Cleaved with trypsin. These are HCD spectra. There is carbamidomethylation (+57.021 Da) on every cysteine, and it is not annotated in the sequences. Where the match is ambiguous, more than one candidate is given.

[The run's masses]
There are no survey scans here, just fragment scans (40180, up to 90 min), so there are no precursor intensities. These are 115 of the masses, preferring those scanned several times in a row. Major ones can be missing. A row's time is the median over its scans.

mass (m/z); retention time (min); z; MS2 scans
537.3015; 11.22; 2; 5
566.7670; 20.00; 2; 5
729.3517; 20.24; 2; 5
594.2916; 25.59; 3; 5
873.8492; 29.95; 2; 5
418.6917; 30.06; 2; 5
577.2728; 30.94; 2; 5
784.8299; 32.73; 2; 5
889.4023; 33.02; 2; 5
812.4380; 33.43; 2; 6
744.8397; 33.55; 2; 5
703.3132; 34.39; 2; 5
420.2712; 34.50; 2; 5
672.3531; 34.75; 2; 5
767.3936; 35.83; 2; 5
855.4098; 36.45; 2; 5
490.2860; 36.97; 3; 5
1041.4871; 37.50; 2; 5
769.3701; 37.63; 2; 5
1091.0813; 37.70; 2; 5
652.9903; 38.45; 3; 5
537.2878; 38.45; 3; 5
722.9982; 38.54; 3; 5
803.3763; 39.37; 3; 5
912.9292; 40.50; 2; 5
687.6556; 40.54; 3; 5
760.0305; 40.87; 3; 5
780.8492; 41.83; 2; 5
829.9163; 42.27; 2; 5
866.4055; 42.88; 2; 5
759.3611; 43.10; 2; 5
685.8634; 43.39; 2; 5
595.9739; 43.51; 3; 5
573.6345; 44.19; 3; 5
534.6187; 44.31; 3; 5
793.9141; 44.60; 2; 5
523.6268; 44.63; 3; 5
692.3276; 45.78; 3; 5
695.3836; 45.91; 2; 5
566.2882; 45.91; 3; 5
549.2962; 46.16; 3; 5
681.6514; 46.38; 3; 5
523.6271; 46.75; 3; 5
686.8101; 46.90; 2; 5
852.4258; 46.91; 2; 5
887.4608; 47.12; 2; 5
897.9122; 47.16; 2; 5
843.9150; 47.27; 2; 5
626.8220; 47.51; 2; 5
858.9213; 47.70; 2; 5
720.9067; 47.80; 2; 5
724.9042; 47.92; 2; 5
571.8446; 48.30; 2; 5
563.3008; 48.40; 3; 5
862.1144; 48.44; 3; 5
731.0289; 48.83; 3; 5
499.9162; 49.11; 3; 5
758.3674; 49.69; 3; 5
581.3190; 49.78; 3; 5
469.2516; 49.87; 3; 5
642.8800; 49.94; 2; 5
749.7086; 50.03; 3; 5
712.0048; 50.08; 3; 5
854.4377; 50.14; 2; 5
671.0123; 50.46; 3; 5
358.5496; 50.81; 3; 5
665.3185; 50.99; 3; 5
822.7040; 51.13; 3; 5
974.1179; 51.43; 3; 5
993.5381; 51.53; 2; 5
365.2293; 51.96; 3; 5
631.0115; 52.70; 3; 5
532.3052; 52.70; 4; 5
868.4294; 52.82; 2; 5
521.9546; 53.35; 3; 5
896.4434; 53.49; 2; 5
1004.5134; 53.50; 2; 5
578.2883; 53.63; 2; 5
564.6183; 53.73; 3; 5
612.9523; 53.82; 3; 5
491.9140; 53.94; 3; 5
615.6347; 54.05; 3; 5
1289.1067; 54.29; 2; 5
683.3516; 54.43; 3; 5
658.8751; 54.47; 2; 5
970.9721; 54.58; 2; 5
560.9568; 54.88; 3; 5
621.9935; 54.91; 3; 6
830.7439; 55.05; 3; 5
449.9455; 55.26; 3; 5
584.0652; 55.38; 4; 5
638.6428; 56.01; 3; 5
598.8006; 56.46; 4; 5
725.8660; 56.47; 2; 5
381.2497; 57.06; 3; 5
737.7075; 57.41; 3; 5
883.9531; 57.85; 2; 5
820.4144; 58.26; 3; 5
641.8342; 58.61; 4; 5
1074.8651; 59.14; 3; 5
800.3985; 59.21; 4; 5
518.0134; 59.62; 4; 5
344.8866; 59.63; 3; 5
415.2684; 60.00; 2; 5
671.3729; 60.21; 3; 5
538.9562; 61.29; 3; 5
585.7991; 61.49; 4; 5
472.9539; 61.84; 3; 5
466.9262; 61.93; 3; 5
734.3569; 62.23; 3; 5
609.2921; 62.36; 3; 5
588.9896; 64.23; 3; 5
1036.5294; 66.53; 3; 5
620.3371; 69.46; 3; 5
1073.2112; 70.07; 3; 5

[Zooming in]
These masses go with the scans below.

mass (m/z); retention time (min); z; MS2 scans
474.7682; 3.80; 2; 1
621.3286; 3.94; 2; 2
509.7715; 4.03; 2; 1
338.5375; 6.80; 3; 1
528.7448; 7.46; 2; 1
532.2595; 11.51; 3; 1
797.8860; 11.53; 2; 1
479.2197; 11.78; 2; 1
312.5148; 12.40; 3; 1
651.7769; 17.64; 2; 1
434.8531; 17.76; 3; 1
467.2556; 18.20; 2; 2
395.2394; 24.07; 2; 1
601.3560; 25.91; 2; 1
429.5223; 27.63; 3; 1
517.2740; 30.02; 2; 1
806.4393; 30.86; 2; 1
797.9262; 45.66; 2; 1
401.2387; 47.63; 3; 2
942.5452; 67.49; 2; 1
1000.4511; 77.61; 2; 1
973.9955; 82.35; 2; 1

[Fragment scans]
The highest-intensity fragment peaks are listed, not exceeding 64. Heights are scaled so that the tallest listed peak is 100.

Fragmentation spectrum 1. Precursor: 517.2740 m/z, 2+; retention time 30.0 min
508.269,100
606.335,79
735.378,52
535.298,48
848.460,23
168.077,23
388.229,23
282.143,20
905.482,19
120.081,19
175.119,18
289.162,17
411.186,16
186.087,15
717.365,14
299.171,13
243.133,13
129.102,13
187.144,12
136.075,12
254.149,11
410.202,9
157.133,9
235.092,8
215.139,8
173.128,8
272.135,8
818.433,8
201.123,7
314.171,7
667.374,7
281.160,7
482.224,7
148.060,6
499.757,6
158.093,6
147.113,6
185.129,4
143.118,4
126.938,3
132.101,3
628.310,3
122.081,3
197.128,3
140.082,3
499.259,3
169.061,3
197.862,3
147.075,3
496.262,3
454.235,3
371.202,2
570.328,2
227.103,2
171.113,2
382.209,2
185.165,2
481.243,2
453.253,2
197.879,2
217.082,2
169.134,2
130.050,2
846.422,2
Peaks accounted for: immonium F (120.081) | int(GL-CO) (143.118) | a2 (158.093) | b2-H2O (168.077) | b2-NH3 (169.061) | int(GL) (171.113) | y1 (175.119) | b2 (186.087) | int(LE-CO) (215.139) | int(LE) (243.133) | y2-NH3 (272.135) | b3-H2O (281.160) | b3-NH3 (282.143) | y2 (289.162) | b3 (299.171) | int(LEA) (314.171) | y3-NH3 (371.202) | y3 (388.229) | b4-H2O (410.202) | b4-NH3 (411.186) | b5-H2O (481.243) | b5-NH3 (482.224) | prec-H2O^2 (508.269) | y4 (535.298) | y5 (606.335) | b6-H2O (628.310) | y6-H2O (717.365) | y6 (735.378) | y7 (848.460) | y8 (905.482)
Peptide call: QGLEAFVNR 0.99

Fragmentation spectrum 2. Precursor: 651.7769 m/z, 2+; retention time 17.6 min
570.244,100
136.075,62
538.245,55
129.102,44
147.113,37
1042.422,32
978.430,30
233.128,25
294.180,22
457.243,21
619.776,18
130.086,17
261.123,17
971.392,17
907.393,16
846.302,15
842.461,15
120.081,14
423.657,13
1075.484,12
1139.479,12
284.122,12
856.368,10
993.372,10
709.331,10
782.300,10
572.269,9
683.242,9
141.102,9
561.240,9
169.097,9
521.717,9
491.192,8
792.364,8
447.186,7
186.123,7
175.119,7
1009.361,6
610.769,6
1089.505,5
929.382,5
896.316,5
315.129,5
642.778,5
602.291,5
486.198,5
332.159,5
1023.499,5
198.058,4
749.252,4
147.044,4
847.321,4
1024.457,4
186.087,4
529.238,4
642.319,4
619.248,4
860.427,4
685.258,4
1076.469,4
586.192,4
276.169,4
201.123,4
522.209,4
Peaks accounted for: immonium F (120.081) | y1-H2O (129.102) | y1-NH3 (130.086) | immonium Y (136.075) | int(PA-CO) (141.102) | y1 (147.113) | int(PA) (169.097) | a2 (233.128) | b2 (261.123) | y2-H2O (276.169) | int(PAD) (284.122) | y2 (294.180) | b3 (332.159) | b7^2 (423.657) | b4 (447.186) | y3 (457.243) | y7^2 (486.198) | y8^2 (521.717) | y9-CH4SO^2 (538.245) | y9-H2O^2 (561.240) | y9^2 (570.244) | y4 (572.269) | prec-CH4SO^2 (619.776) | int(PADM(+15.99)HD) (683.242) | y5 (709.331) | y6-CH4SO (792.364) | b7 (846.302) | y6 (856.368) | y7-CH4SO (907.393) | y7 (971.392) | y8-CH4SO (978.430) | b8 (1009.361) | y8 (1042.422) | y9-CH4SO (1075.484) | y9 (1139.479)
Peptide call: YPADM(+15.99)HDYFK 0.99

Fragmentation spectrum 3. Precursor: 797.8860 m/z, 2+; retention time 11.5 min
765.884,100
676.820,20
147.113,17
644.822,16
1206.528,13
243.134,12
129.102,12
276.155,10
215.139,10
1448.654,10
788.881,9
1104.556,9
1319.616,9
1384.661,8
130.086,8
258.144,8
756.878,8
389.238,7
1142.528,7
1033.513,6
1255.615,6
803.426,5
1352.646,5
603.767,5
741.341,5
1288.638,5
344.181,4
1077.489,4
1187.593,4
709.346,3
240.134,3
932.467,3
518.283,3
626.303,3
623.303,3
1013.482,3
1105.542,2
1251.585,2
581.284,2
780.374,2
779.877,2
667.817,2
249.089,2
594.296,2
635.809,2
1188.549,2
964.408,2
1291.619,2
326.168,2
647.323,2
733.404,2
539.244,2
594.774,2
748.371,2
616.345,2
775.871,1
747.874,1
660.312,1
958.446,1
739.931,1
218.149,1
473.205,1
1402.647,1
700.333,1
Peaks accounted for: y1-H2O (129.102) | y1-NH3 (130.086) | y1 (147.113) | a2 (215.139) | b2 (243.134) | int(TM(+15.99)) (249.089) | y2-H2O (258.144) | y2 (276.155) | b3-H2O (326.168) | b3 (344.181) | y3 (389.238) | b4-H2O (473.205) | y4 (518.283) | b9^2 (539.244) | y10-CH4SO^2 (594.296) | b10^2 (603.767) | y10^2 (626.303) | y11-CH4SO^2 (644.822) | y5 (647.323) | b11^2 (660.312) | y11-H2O^2 (667.817) | y11^2 (676.820) | y12-CH4SO^2 (709.346) | y12^2 (741.341) | prec-CH4SO^2 (765.884) | prec-H2O^2 (788.881) | y6 (803.426) | y7 (932.467) | b9-CH4SO (1013.482) | y8 (1033.513) | b9 (1077.489) | y9 (1104.556) | b10-CH4SO (1142.528) | y10-CH4SO (1187.593) | b10 (1206.528) | y10 (1251.585) | b11-CH4SO (1255.615) | y11-CH4SO (1288.638) | a11 (1291.619) | b11 (1319.616) | y11 (1352.646) | b12-CH4SO (1384.661) | b12 (1448.654)
Peptide call: LETM(+15.99)ATEREELEK 0.99

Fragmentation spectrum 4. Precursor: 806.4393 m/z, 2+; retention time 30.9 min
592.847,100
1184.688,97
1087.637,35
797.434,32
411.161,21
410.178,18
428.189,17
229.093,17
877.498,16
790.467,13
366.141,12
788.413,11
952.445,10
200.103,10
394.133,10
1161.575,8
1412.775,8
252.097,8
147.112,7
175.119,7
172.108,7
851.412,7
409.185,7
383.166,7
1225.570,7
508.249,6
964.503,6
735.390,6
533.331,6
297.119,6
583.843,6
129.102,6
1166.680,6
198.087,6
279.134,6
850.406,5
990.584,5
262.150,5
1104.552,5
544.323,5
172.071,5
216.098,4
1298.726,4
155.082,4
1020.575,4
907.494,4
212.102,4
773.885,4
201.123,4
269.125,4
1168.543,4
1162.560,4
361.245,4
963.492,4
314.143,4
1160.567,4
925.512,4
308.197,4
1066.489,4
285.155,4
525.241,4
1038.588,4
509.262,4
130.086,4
Peaks accounted for: y1-H2O (129.102) | y1-NH3 (130.086) | y1 (147.112) | int(GN) (172.071) | a2 (172.108) | b2 (200.103) | int(LS) (201.123) | int(NP) (212.102) | int(GGN) (229.093) | int(GNP) (269.125) | b4-NH3 (297.119) | int(PPL) (308.197) | b4 (314.143) | y3 (361.245) | b5-H2O (410.178) | b5-NH3 (411.161) | b5 (428.189) | b6 (525.241) | y5 (533.331) | y11^2 (544.323) | y12-H2O^2 (583.843) | y12^2 (592.847) | y8 (790.467) | prec-H2O^2 (797.434) | y9 (877.498) | y10 (990.584) | y11 (1087.637) | y12-H2O (1166.680) | y12 (1184.688) | y13 (1298.726) | y15 (1412.775)
Peptide call: QAGGNPPLSGTVTATIK 0.99
Looks chimeric with: IGNTGGM(+15.99)LDNIVM(+15.99)SR, charge 2, m/z 805.39; its peaks: y1 (175.119) | y2 (262.150) | b3 (285.155) | y3 (409.185) | y7 (850.406) | y8 (963.492)

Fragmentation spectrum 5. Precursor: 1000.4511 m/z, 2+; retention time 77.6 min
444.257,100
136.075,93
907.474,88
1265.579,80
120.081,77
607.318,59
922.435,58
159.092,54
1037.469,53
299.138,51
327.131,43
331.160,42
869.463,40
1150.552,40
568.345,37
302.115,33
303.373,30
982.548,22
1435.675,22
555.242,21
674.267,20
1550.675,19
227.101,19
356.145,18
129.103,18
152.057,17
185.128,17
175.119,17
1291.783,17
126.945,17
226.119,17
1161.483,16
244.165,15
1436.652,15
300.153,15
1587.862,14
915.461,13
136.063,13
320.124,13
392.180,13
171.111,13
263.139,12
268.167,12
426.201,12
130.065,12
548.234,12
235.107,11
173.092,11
Peaks accounted for: immonium F (120.081) | immonium Y (136.075) | immonium W (159.092) | int(GL) (171.111) | int(AT) (173.092) | y1 (175.119) | b2 (302.115) | int(FDG) (320.124) | y4 (444.257) | y5 (607.318) | y7 (922.435) | y8 (1037.469) | y9 (1150.552) | y10 (1265.579) | y12 (1435.675)
Peptide call: WDFDGLDLDWEYPATR as its M+1 isotope 0.99

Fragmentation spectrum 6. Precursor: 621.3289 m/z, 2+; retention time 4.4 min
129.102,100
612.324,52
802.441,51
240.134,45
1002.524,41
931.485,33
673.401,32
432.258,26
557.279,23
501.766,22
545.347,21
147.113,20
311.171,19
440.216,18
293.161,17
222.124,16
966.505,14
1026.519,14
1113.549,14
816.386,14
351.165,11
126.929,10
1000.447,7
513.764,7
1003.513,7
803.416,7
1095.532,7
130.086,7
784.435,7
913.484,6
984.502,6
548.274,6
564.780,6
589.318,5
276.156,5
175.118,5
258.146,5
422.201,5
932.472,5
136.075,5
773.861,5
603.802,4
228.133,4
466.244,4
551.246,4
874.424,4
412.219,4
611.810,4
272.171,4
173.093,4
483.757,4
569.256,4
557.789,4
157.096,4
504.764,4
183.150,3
Peaks accounted for: y1-H2O (129.102) | y1-NH3 (130.086) | y1 (147.113) | b2-H2O (222.124) | b2 (240.134) | y2-H2O (258.146) | y2 (276.156) | b3-H2O (293.161) | b3 (311.171) | a4 (412.219) | b4-H2O (422.201) | y3 (432.258) | b4 (440.216) | y7^2 (466.244) | b8^2 (483.757) | y8^2 (501.766) | y4 (545.347) | b9^2 (548.274) | b5-H2O (551.246) | b5 (569.256) | prec-H2O^2 (612.324) | y5 (673.401) | y6-H2O (784.435) | y6 (802.441) | y7-H2O (913.484) | y7 (931.485) | b8 (966.505) | y8-H2O (984.502) | y8 (1002.524) | b9 (1095.532)
Peptide call: (-17.03)-QKAEEQLREK 0.99

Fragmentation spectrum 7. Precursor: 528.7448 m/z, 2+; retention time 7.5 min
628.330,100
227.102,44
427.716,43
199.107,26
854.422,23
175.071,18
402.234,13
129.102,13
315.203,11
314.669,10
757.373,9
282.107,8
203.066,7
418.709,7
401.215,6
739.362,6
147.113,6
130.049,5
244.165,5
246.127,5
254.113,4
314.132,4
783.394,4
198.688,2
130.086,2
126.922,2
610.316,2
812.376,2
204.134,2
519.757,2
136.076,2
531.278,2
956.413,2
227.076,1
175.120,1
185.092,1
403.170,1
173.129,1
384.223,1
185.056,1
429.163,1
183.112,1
Peaks accounted for: y1-H2O (129.102) | y1-NH3 (130.086) | y1 (147.113) | a2 (175.071) | b2-H2O (185.056) | int(SP) (185.092) | int(PE-CO) (199.107) | b2 (203.066) | int(PE) (227.102) | b3-H2O (282.107) | int(SPE) (314.132) | y6^2 (314.669) | y3 (315.203) | y4-H2O (384.223) | y4 (402.234) | y8-H2O^2 (418.709) | y8^2 (427.716) | b4 (429.163) | y5 (531.278) | y6-H2O (610.316) | y6 (628.330) | y7-H2O (739.362) | y7 (757.373) | y8 (854.422)
Peptide call: DSPEPESPAK 0.99

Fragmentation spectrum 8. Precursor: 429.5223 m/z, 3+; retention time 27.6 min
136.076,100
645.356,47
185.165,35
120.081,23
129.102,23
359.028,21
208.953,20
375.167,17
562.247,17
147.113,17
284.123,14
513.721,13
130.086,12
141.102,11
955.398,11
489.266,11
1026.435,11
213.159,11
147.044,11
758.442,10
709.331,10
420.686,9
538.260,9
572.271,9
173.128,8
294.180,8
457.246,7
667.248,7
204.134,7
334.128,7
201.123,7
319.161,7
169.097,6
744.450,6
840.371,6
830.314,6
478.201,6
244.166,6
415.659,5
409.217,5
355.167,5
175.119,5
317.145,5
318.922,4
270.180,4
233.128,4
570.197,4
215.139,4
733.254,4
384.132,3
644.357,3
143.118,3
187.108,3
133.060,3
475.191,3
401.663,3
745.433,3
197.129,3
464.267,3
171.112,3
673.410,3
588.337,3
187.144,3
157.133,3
Against scan 2, the neutral mass is about 15.99 Da lighter. The peaks in common include scan 2's y1, y2, y3, y4 and y5. Moved by the same mass, divided by the ion's charge: scan 2's b7 to 830.314, b7^2 to 415.659, y6 to 840.371, y7 to 955.398, y7^2 to 478.201.
Peaks accounted for: immonium F (120.081) | y1-H2O (129.102) | y1-NH3 (130.086) | immonium Y (136.076) | int(PA-CO) (141.102) | y1 (147.113) | int(PA) (169.097) | a2 (233.128) | int(PAD) (284.123) | y2 (294.180) | y5^2 (355.167) | y9^3 (375.167) | int(DMH) (384.132) | b7^2 (415.659) | y6^2 (420.686) | y3 (457.246) | y7^2 (478.201) | y8^2 (513.721) | y9^2 (562.247) | y4 (572.271) | int(PADMHD) (667.248) | y5 (709.331) | b7 (830.314) | y6 (840.371) | y7 (955.398) | y8 (1026.435)
Peptide call: YPADMHDYFK 0.99

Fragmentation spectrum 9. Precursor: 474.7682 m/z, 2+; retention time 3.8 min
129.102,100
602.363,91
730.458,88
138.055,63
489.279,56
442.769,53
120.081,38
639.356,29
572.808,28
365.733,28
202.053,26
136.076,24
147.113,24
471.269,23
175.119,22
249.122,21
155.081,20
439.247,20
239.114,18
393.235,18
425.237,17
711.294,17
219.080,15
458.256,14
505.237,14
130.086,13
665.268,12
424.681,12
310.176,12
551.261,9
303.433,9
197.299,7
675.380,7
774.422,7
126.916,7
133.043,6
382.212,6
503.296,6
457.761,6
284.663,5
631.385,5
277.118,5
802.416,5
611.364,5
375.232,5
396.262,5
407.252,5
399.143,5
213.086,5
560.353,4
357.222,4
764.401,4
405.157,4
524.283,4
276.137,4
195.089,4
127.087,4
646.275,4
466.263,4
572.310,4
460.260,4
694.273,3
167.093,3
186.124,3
Peaks accounted for: y1-H2O (129.102) | y1-NH3 (130.086) | immonium Y (136.076) | y1 (147.113) | b5^2 (284.663) | y2 (310.176) | b3 (357.222) | b4 (471.269) | a6 (611.364) | b6 (639.356) | y7-H2O (774.422) | b7 (802.416)
Peptide call: RISNPAYK 0.75; or other 0.25

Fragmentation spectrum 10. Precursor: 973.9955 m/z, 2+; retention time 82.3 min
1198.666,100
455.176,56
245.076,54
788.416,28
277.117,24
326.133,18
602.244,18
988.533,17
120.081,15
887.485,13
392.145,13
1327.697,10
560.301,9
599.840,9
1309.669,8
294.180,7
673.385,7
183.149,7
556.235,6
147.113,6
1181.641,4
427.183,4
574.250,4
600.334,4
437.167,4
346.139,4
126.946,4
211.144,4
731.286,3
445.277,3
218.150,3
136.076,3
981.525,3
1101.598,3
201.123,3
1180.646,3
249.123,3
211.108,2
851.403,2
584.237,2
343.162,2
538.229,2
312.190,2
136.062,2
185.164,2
Peaks accounted for: immonium F (120.081) | y1 (147.113) | int(PL-CO) (183.149) | y2-NH3 (201.123) | b2-NH3 (211.108) | int(PL) (211.144) | y2 (218.150) | int(DE) (245.076) | int(EF-CO) (249.123) | int(EF) (277.117) | int(PLT-H2O) (294.180) | int(PLT) (312.190) | b3-NH3 (326.133) | b3 (343.162) | int(DEF) (392.145) | y4 (445.277) | b4-NH3 (455.176) | y5 (560.301) | y11^2 (599.840) | b5-NH3 (602.244) | y6 (673.385) | b6-NH3 (731.286) | y7 (788.416) | y15-NH3^2 (851.403) | y8 (887.485) | y9 (988.533) | y10 (1101.598) | y11-H2O (1180.646) | y11-NH3 (1181.641) | y11 (1198.666) | y12 (1327.697)
Peptide call: QVDEFEPLTVDIDNIAK as its M+1 isotope 0.99

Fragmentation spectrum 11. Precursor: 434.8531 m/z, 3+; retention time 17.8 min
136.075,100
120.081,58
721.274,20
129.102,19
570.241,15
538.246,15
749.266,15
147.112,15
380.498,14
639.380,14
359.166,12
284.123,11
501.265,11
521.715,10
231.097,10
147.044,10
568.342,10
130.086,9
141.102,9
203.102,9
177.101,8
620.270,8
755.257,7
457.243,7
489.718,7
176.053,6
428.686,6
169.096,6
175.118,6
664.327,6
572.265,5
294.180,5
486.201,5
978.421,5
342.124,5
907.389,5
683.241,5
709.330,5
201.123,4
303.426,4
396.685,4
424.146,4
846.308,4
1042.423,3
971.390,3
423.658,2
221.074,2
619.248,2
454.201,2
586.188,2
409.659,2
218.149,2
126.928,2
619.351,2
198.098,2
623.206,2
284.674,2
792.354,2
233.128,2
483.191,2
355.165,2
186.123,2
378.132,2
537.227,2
Same neutral mass as scan 2, at another charge and at about the same time. Recurring here: scan 2's y3, y4, y5, y7, y7^2, y8, y8^2 and y9^2.
Peaks accounted for: immonium F (120.081) | y1-H2O (129.102) | y1-NH3 (130.086) | immonium Y (136.075) | int(PA-CO) (141.102) | y1 (147.112) | int(PA) (169.096) | a2 (233.128) | int(PAD) (284.123) | y2 (294.180) | y5^2 (355.165) | y9^3 (380.498) | y6-CH4SO^2 (396.685) | b7^2 (423.658) | y6^2 (428.686) | y7-CH4SO^2 (454.201) | y3 (457.243) | y7^2 (486.201) | y8-CH4SO^2 (489.718) | y8^2 (521.715) | y9-CH4SO^2 (538.246) | y9^2 (570.241) | y4 (572.265) | int(PADM(+15.99)HD) (683.241) | y5 (709.330) | b7 (846.308) | y7-CH4SO (907.389) | y7 (971.390) | y8 (1042.423)
Peptide call: YPADM(+15.99)HDYFK 0.99

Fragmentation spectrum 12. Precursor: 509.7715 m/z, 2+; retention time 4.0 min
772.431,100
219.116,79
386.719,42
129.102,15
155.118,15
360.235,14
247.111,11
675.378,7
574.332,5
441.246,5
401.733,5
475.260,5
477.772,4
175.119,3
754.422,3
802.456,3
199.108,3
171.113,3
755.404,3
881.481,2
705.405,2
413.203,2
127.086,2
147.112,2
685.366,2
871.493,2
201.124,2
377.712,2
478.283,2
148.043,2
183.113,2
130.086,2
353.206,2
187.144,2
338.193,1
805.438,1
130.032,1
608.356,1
Peaks accounted for: int(PT-CO) (171.113) | y1 (175.119) | b2-CH4SO (183.113) | int(PT) (199.108) | int(TV) (201.124) | a2 (219.116) | b2 (247.111) | y6^2 (338.193) | y3 (360.235) | y7-H2O^2 (377.712) | y7^2 (386.719) | int(PTVD) (413.203) | y4 (475.260) | prec-CH4SO^2 (477.772) | y5 (574.332) | y6 (675.378) | y7-H2O (754.422) | y7-NH3 (755.404) | y7 (772.431) | y8 (871.493)
Peptide call: M(+15.99)VPTVDKGR 0.99

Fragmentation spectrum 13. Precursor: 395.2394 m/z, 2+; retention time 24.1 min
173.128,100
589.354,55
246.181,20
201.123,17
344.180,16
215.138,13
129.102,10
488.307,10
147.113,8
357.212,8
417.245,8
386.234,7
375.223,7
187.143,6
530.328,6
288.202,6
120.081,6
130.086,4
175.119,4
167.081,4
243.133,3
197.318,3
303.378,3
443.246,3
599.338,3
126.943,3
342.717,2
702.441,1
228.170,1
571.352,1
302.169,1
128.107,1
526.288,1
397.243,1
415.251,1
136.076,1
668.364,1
Peaks accounted for: y1-H2O (129.102) | y1-NH3 (130.086) | y1 (147.113) | a2 (173.128) | int(IT-CO) (187.143) | b2 (201.123) | int(IT) (215.138) | y2-H2O (228.170) | int(LE) (243.133) | y2 (246.181) | b3 (302.169) | y6-H2O^2 (342.717) | int(TLE) (344.180) | y3-H2O (357.212) | y3 (375.223) | prec-H2O^2 (386.234) | b4-H2O (397.243) | b4 (415.251) | int(TLEV) (443.246) | y4 (488.307) | b5-H2O (526.288) | y5 (589.354) | y6 (702.441)
Peptide call: SITLEVK 0.98

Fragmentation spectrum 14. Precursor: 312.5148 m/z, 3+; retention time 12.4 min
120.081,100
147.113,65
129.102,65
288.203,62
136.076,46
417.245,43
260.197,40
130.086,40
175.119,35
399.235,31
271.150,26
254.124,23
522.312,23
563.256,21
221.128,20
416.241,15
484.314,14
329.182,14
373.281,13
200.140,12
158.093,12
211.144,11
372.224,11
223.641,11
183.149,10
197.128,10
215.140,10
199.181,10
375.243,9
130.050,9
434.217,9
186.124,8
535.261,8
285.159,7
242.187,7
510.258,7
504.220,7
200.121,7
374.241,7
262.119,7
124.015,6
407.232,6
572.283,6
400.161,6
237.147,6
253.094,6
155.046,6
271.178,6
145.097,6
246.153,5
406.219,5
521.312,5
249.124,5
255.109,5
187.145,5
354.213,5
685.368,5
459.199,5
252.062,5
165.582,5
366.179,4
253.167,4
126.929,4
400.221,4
Peaks accounted for: immonium F (120.081) | y1-NH3 (158.093) | y1 (175.119) | y3-H2O^2 (200.121) | b2 (200.140) | b3-H2O (253.167) | b3 (271.178) | y2 (288.203) | b4-H2O (354.213) | b4 (372.224) | y3-H2O (399.235) | y3-NH3 (400.221) | y3 (417.245)
Peptide call: AKATFELR 0.99

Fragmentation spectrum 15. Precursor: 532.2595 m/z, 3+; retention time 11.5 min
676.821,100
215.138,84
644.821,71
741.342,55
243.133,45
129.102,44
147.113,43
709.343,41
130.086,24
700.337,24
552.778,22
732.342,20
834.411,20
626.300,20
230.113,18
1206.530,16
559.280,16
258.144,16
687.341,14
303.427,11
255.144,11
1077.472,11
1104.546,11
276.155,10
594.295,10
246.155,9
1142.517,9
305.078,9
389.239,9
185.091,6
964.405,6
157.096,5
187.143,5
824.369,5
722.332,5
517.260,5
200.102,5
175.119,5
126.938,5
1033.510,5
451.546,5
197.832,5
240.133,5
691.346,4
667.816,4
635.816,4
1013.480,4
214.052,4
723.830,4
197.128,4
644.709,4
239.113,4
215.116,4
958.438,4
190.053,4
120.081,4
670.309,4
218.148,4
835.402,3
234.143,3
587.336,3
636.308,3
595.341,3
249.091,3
The same neutral mass as scan 3, at another charge and at about the same time. Shared peaks include that scan's y1, y2, y3, y8, y9, y10^2, y11^2 and y12^2.
Peaks accounted for: y1-H2O (129.102) | y1-NH3 (130.086) | y1 (147.113) | a2 (215.138) | b2 (243.133) | int(TM(+15.99)) (249.091) | y2-H2O (258.144) | y2 (276.155) | y3 (389.239) | y11^3 (451.546) | y8^2 (517.260) | y9^2 (552.778) | y10-CH4SO^2 (594.295) | y10^2 (626.300) | y11-CH4SO^2 (644.821) | y11-H2O^2 (667.816) | y11^2 (676.821) | y12-CH4SO^2 (709.343) | y12-H2O^2 (732.342) | y12^2 (741.342) | y8 (1033.510) | y9 (1104.546) | b10 (1206.530)
Peptide call: LETM(+15.99)ATEREELEK 0.99

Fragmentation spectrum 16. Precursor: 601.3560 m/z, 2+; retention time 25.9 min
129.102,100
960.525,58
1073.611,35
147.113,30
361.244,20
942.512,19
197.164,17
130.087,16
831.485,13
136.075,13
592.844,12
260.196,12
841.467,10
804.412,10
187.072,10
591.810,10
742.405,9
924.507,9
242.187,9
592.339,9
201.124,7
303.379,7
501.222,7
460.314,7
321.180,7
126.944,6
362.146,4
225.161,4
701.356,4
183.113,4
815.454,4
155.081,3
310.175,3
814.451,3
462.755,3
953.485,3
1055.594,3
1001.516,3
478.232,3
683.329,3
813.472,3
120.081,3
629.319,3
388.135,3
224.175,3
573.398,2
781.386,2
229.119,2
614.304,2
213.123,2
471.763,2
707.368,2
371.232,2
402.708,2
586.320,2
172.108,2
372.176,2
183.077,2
Peaks accounted for: y1-H2O (129.102) | y1-NH3 (130.087) | y1 (147.113) | int(VT-H2O) (183.113) | int(VT) (201.124) | b2-H2O (224.175) | b2-NH3 (225.161) | b2 (242.187) | y2 (260.196) | y3 (361.244) | b3 (371.232) | int(IEE) (372.176) | int(EEE) (388.135) | y4 (460.314) | b8-H2O^2 (462.755) | b8^2 (471.763) | int(IEEE) (501.222) | y5 (573.398) | prec-NH3^2 (592.844) | b5 (629.319) | b6 (742.405) | y7-H2O (813.472) | y7-NH3 (814.451) | y7 (831.485) | b7 (841.467) | b8-H2O (924.507) | b8 (942.512) | y8 (960.525) | b9 (1055.594) | y9 (1073.611)
Peptide call: KIEEEIVTLK 0.99

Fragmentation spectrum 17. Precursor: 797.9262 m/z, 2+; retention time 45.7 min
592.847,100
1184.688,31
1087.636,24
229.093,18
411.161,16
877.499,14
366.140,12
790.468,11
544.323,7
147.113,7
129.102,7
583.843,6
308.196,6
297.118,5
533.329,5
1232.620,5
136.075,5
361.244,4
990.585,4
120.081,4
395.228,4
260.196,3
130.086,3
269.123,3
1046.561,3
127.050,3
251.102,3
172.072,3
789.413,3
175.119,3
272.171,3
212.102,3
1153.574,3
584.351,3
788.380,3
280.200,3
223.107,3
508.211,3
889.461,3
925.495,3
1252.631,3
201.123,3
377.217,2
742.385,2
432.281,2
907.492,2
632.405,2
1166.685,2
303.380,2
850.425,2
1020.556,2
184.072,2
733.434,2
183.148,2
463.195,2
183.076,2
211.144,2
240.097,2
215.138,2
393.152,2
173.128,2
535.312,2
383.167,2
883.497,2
Against scan 4, the neutral mass is about 17.03 Da lighter. Shared peaks include that scan's y5, y8, y9, y10, y11, y11^2, y12 and y12^2. Shifted by that mass: scan 4's b2 to 183.076, b4 to 297.118, b5 to 411.161, b6 to 508.211.
Peaks accounted for: y1-H2O (129.102) | y1-NH3 (130.086) | y1 (147.113) | int(GN) (172.072) | int(LS-CO) (173.128) | b2 (183.076) | int(PL-CO) (183.148) | int(LS) (201.123) | int(PL) (211.144) | a3 (212.102) | int(TI) (215.138) | int(GGN) (229.093) | b3 (240.097) | y2 (260.196) | a4 (269.123) | b4 (297.118) | int(PPL) (308.196) | y3 (361.244) | a5 (383.167) | b5-H2O (393.152) | int(PPLS) (395.228) | b5 (411.161) | y4 (432.281) | b6 (508.211) | y5 (533.329) | y11-H2O^2 (535.312) | y11^2 (544.323) | y12-H2O^2 (583.843) | y12^2 (592.847) | prec-NH3^2 (789.413) | y8 (790.468) | y9 (877.499) | y10 (990.585) | y11 (1087.636) | y12-H2O (1166.685) | y12 (1184.688)
Peptide call: (-17.03)-QAGGNPPLSGTVTATIK 0.99

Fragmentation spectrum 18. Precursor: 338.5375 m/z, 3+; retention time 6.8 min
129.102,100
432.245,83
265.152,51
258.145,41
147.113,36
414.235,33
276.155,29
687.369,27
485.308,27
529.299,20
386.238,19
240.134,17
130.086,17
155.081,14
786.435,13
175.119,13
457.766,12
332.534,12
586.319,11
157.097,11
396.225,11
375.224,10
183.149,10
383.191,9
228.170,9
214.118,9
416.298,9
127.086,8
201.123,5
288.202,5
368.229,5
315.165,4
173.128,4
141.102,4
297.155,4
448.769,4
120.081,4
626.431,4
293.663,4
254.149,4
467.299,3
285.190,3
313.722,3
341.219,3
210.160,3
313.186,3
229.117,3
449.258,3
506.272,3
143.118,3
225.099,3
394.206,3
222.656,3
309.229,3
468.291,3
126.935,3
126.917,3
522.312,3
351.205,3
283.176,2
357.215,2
Peaks accounted for: int(GP-CO) (127.086) | y1-H2O (129.102) | y1-NH3 (130.086) | y1 (147.113) | int(GP) (155.081) | int(GV) (157.097) | int(VT-CO) (173.128) | int(VT) (201.123) | b2-H2O (210.160) | b2 (228.170) | int(VE) (229.117) | int(PGV) (254.149) | y2-H2O (258.145) | y5^2 (265.152) | y2 (276.155) | y6^2 (293.663) | b3-H2O (309.229) | prec-H2O^3 (332.534) | y3-H2O (357.215) | y3 (375.224) | int(PGVE) (383.191) | int(KVTG) (386.238) | y4-H2O (414.235) | y4 (432.245) | y9-NH3^2 (449.258) | y9^2 (457.766) | b5-H2O (467.299) | b5 (485.308) | y5 (529.299) | y6 (586.319) | y7 (687.369) | y8 (786.435)
Peptide call: VKVTGPGVEK 0.99

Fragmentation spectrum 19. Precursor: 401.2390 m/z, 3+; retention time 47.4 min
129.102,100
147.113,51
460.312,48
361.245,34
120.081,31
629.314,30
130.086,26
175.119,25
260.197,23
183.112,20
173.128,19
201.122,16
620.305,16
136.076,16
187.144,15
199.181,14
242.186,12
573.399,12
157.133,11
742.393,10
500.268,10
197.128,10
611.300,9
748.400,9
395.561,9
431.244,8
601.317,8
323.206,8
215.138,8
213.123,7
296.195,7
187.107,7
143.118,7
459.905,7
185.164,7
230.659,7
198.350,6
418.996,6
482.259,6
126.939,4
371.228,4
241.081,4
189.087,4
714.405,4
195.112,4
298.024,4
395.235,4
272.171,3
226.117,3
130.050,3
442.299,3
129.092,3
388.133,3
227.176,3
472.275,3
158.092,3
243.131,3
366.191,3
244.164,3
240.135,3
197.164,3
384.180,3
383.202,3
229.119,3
Same neutral mass as scan 16, at another charge, but 22 min later. Shared peaks include that scan's b3, b5, b6, y1, y2, y3, y4 and y5.
Peaks accounted for: y1-H2O (129.102) | y1-NH3 (130.086) | y1 (147.113) | y4^2 (230.659) | b2 (242.186) | y2 (260.197) | y3 (361.245) | b3 (371.228) | int(EEE) (388.133) | prec-H2O^3 (395.235) | prec-NH3^3 (395.561) | y4-H2O (442.299) | y4 (460.312) | a4 (472.275) | b4-H2O (482.259) | b4 (500.268) | y5 (573.399) | a5 (601.317) | b5-H2O (611.300) | b5 (629.314) | a6 (714.405) | b6 (742.393)
Peptide call: KIEEEIVTLK 0.99

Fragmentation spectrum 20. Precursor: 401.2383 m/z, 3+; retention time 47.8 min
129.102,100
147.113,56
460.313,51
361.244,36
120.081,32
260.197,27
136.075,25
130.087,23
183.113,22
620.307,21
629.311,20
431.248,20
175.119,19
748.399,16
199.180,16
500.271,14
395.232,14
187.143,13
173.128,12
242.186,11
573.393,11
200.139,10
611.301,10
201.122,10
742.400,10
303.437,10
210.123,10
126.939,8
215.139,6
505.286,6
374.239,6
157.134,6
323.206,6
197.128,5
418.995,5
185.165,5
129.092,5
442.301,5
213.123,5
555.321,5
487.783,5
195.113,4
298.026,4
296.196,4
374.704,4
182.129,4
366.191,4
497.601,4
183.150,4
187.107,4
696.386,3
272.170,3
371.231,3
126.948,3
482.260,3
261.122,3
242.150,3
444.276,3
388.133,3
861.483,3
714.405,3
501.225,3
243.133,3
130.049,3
Same precursor as scan 19 and at about the same time. Recurring here: scan 19's b4, b5, b6, y1, y2, y3, y4 and y5.
Peaks accounted for: y1-H2O (129.102) | y1-NH3 (130.087) | y1 (147.113) | b2 (242.186) | y2 (260.197) | y3 (361.244) | b3 (371.231) | int(EEE) (388.133) | prec-H2O^3 (395.232) | y4-H2O (442.301) | y4 (460.313) | b4-H2O (482.260) | b4 (500.271) | y5 (573.393) | b5-H2O (611.301) | b5 (629.311) | a6 (714.405) | b6 (742.400)
Peptide call: KIEEEIVTLK 0.99

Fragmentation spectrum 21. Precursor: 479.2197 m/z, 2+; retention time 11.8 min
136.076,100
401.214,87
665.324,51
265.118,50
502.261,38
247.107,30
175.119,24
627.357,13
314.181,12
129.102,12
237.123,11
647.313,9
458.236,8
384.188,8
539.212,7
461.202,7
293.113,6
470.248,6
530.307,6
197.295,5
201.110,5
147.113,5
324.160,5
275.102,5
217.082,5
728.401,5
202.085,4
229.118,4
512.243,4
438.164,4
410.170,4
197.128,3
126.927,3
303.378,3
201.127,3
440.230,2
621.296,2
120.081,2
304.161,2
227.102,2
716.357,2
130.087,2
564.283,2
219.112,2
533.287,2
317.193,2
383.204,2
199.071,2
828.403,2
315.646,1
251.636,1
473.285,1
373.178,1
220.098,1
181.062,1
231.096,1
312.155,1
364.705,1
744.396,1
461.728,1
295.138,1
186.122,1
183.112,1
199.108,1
Peaks accounted for: immonium Y (136.076) | y1 (175.119) | int(TP) (199.108) | int(PE) (227.102) | y4^2 (251.636) | a2 (265.118) | b2-H2O (275.102) | b2 (293.113) | y2 (304.161) | y5-H2O^2 (324.160) | y3-H2O (383.204) | y3-NH3 (384.188) | y3 (401.214) | b3-H2O (438.164) | y4 (502.261) | b4-H2O (539.212) | y5-H2O (647.313) | y5 (665.324)
Peptide call: EYYTPER 0.99

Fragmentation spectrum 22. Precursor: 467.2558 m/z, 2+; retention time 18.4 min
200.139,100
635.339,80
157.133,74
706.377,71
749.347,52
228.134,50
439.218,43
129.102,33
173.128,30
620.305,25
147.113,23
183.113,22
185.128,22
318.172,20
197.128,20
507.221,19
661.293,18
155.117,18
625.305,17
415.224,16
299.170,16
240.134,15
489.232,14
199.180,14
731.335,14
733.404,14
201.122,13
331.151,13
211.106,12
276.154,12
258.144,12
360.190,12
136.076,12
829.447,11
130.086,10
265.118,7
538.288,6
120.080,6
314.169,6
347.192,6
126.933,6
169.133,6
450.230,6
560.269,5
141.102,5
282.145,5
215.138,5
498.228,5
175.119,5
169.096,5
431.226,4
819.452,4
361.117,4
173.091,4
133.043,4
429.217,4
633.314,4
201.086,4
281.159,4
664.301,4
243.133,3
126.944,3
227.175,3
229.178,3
Peaks accounted for: y1-H2O (129.102) | y1-NH3 (130.086) | immonium Y (136.076) | int(AP-CO) (141.102) | y1 (147.113) | int(LA-CO) (157.133) | int(AP) (169.096) | int(PV-CO) (169.133) | int(LA) (185.128) | int(PV) (197.128) | a2 (200.139) | b2-NH3 (211.106) | b2 (228.134) | y2-H2O (258.144) | y2 (276.154) | b3-H2O (281.159) | b3-NH3 (282.145) | b3 (299.170) | y5^2 (318.172) | int(PVY) (360.190) | int(APVY) (431.226) | y3 (439.218) | int(PVYE) (489.232) | y4 (538.288) | y5 (635.339) | y6 (706.377) | y7 (819.452)
Peptide call: NLAPVYEK 0.99

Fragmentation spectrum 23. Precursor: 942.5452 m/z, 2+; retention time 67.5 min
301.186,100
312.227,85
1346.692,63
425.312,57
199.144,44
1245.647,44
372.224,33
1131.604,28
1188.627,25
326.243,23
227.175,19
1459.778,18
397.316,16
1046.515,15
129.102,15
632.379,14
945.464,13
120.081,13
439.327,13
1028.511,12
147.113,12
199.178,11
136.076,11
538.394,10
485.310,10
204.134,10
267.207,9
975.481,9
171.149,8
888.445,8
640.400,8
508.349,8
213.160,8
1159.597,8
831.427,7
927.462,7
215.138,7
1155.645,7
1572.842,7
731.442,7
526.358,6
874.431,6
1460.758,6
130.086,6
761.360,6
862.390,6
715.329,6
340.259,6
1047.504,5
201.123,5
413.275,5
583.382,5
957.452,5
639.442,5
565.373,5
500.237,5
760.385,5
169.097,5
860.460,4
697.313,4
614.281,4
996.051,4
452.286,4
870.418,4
Peaks accounted for: immonium F (120.081) | y1-H2O (129.102) | y1-NH3 (130.086) | y1 (147.113) | int(AP) (169.097) | a2 (171.149) | b2 (199.144) | y2 (204.134) | int(VI) (213.160) | int(IT) (215.138) | int(IL) (227.175) | y3 (301.186) | b3 (312.227) | int(VIL) (326.243) | int(ILI) (340.259) | y4 (372.224) | a4 (397.316) | b4 (425.312) | int(VILI) (439.327) | y5 (485.310) | int(PSSEV) (500.237) | b5 (538.394) | y6 (632.379) | b6 (639.442) | y7 (731.442) | y11 (1131.604) | y12 (1188.627) | y13 (1245.647) | y14 (1346.692) | y15 (1459.778)
Peptide call: VVILITGGPSSEVFLAPGK 0.99

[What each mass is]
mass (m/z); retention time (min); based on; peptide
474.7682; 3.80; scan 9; RISNPAYK (uncertain)
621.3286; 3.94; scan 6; (-17.03)-QKAEEQLREK
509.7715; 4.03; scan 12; M(+15.99)VPTVDKGR
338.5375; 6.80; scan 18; VKVTGPGVEK
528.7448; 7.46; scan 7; DSPEPESPAK
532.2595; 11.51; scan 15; LETM(+15.99)ATEREELEK
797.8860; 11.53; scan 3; LETM(+15.99)ATEREELEK
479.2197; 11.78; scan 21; EYYTPER
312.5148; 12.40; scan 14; AKATFELR
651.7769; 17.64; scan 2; YPADM(+15.99)HDYFK
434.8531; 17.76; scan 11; YPADM(+15.99)HDYFK
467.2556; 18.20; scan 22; NLAPVYEK
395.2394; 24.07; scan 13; SITLEVK
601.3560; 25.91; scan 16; KIEEEIVTLK
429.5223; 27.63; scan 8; YPADMHDYFK
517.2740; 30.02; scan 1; QGLEAFVNR
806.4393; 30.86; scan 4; QAGGNPPLSGTVTATIK
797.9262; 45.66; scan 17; (-17.03)-QAGGNPPLSGTVTATIK
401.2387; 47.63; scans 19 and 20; KIEEEIVTLK
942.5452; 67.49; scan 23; VVILITGGPSSEVFLAPGK
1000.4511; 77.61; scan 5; WDFDGLDLDWEYPATR as its M+1 isotope
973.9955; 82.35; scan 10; QVDEFEPLTVDIDNIAK as its M+1 isotope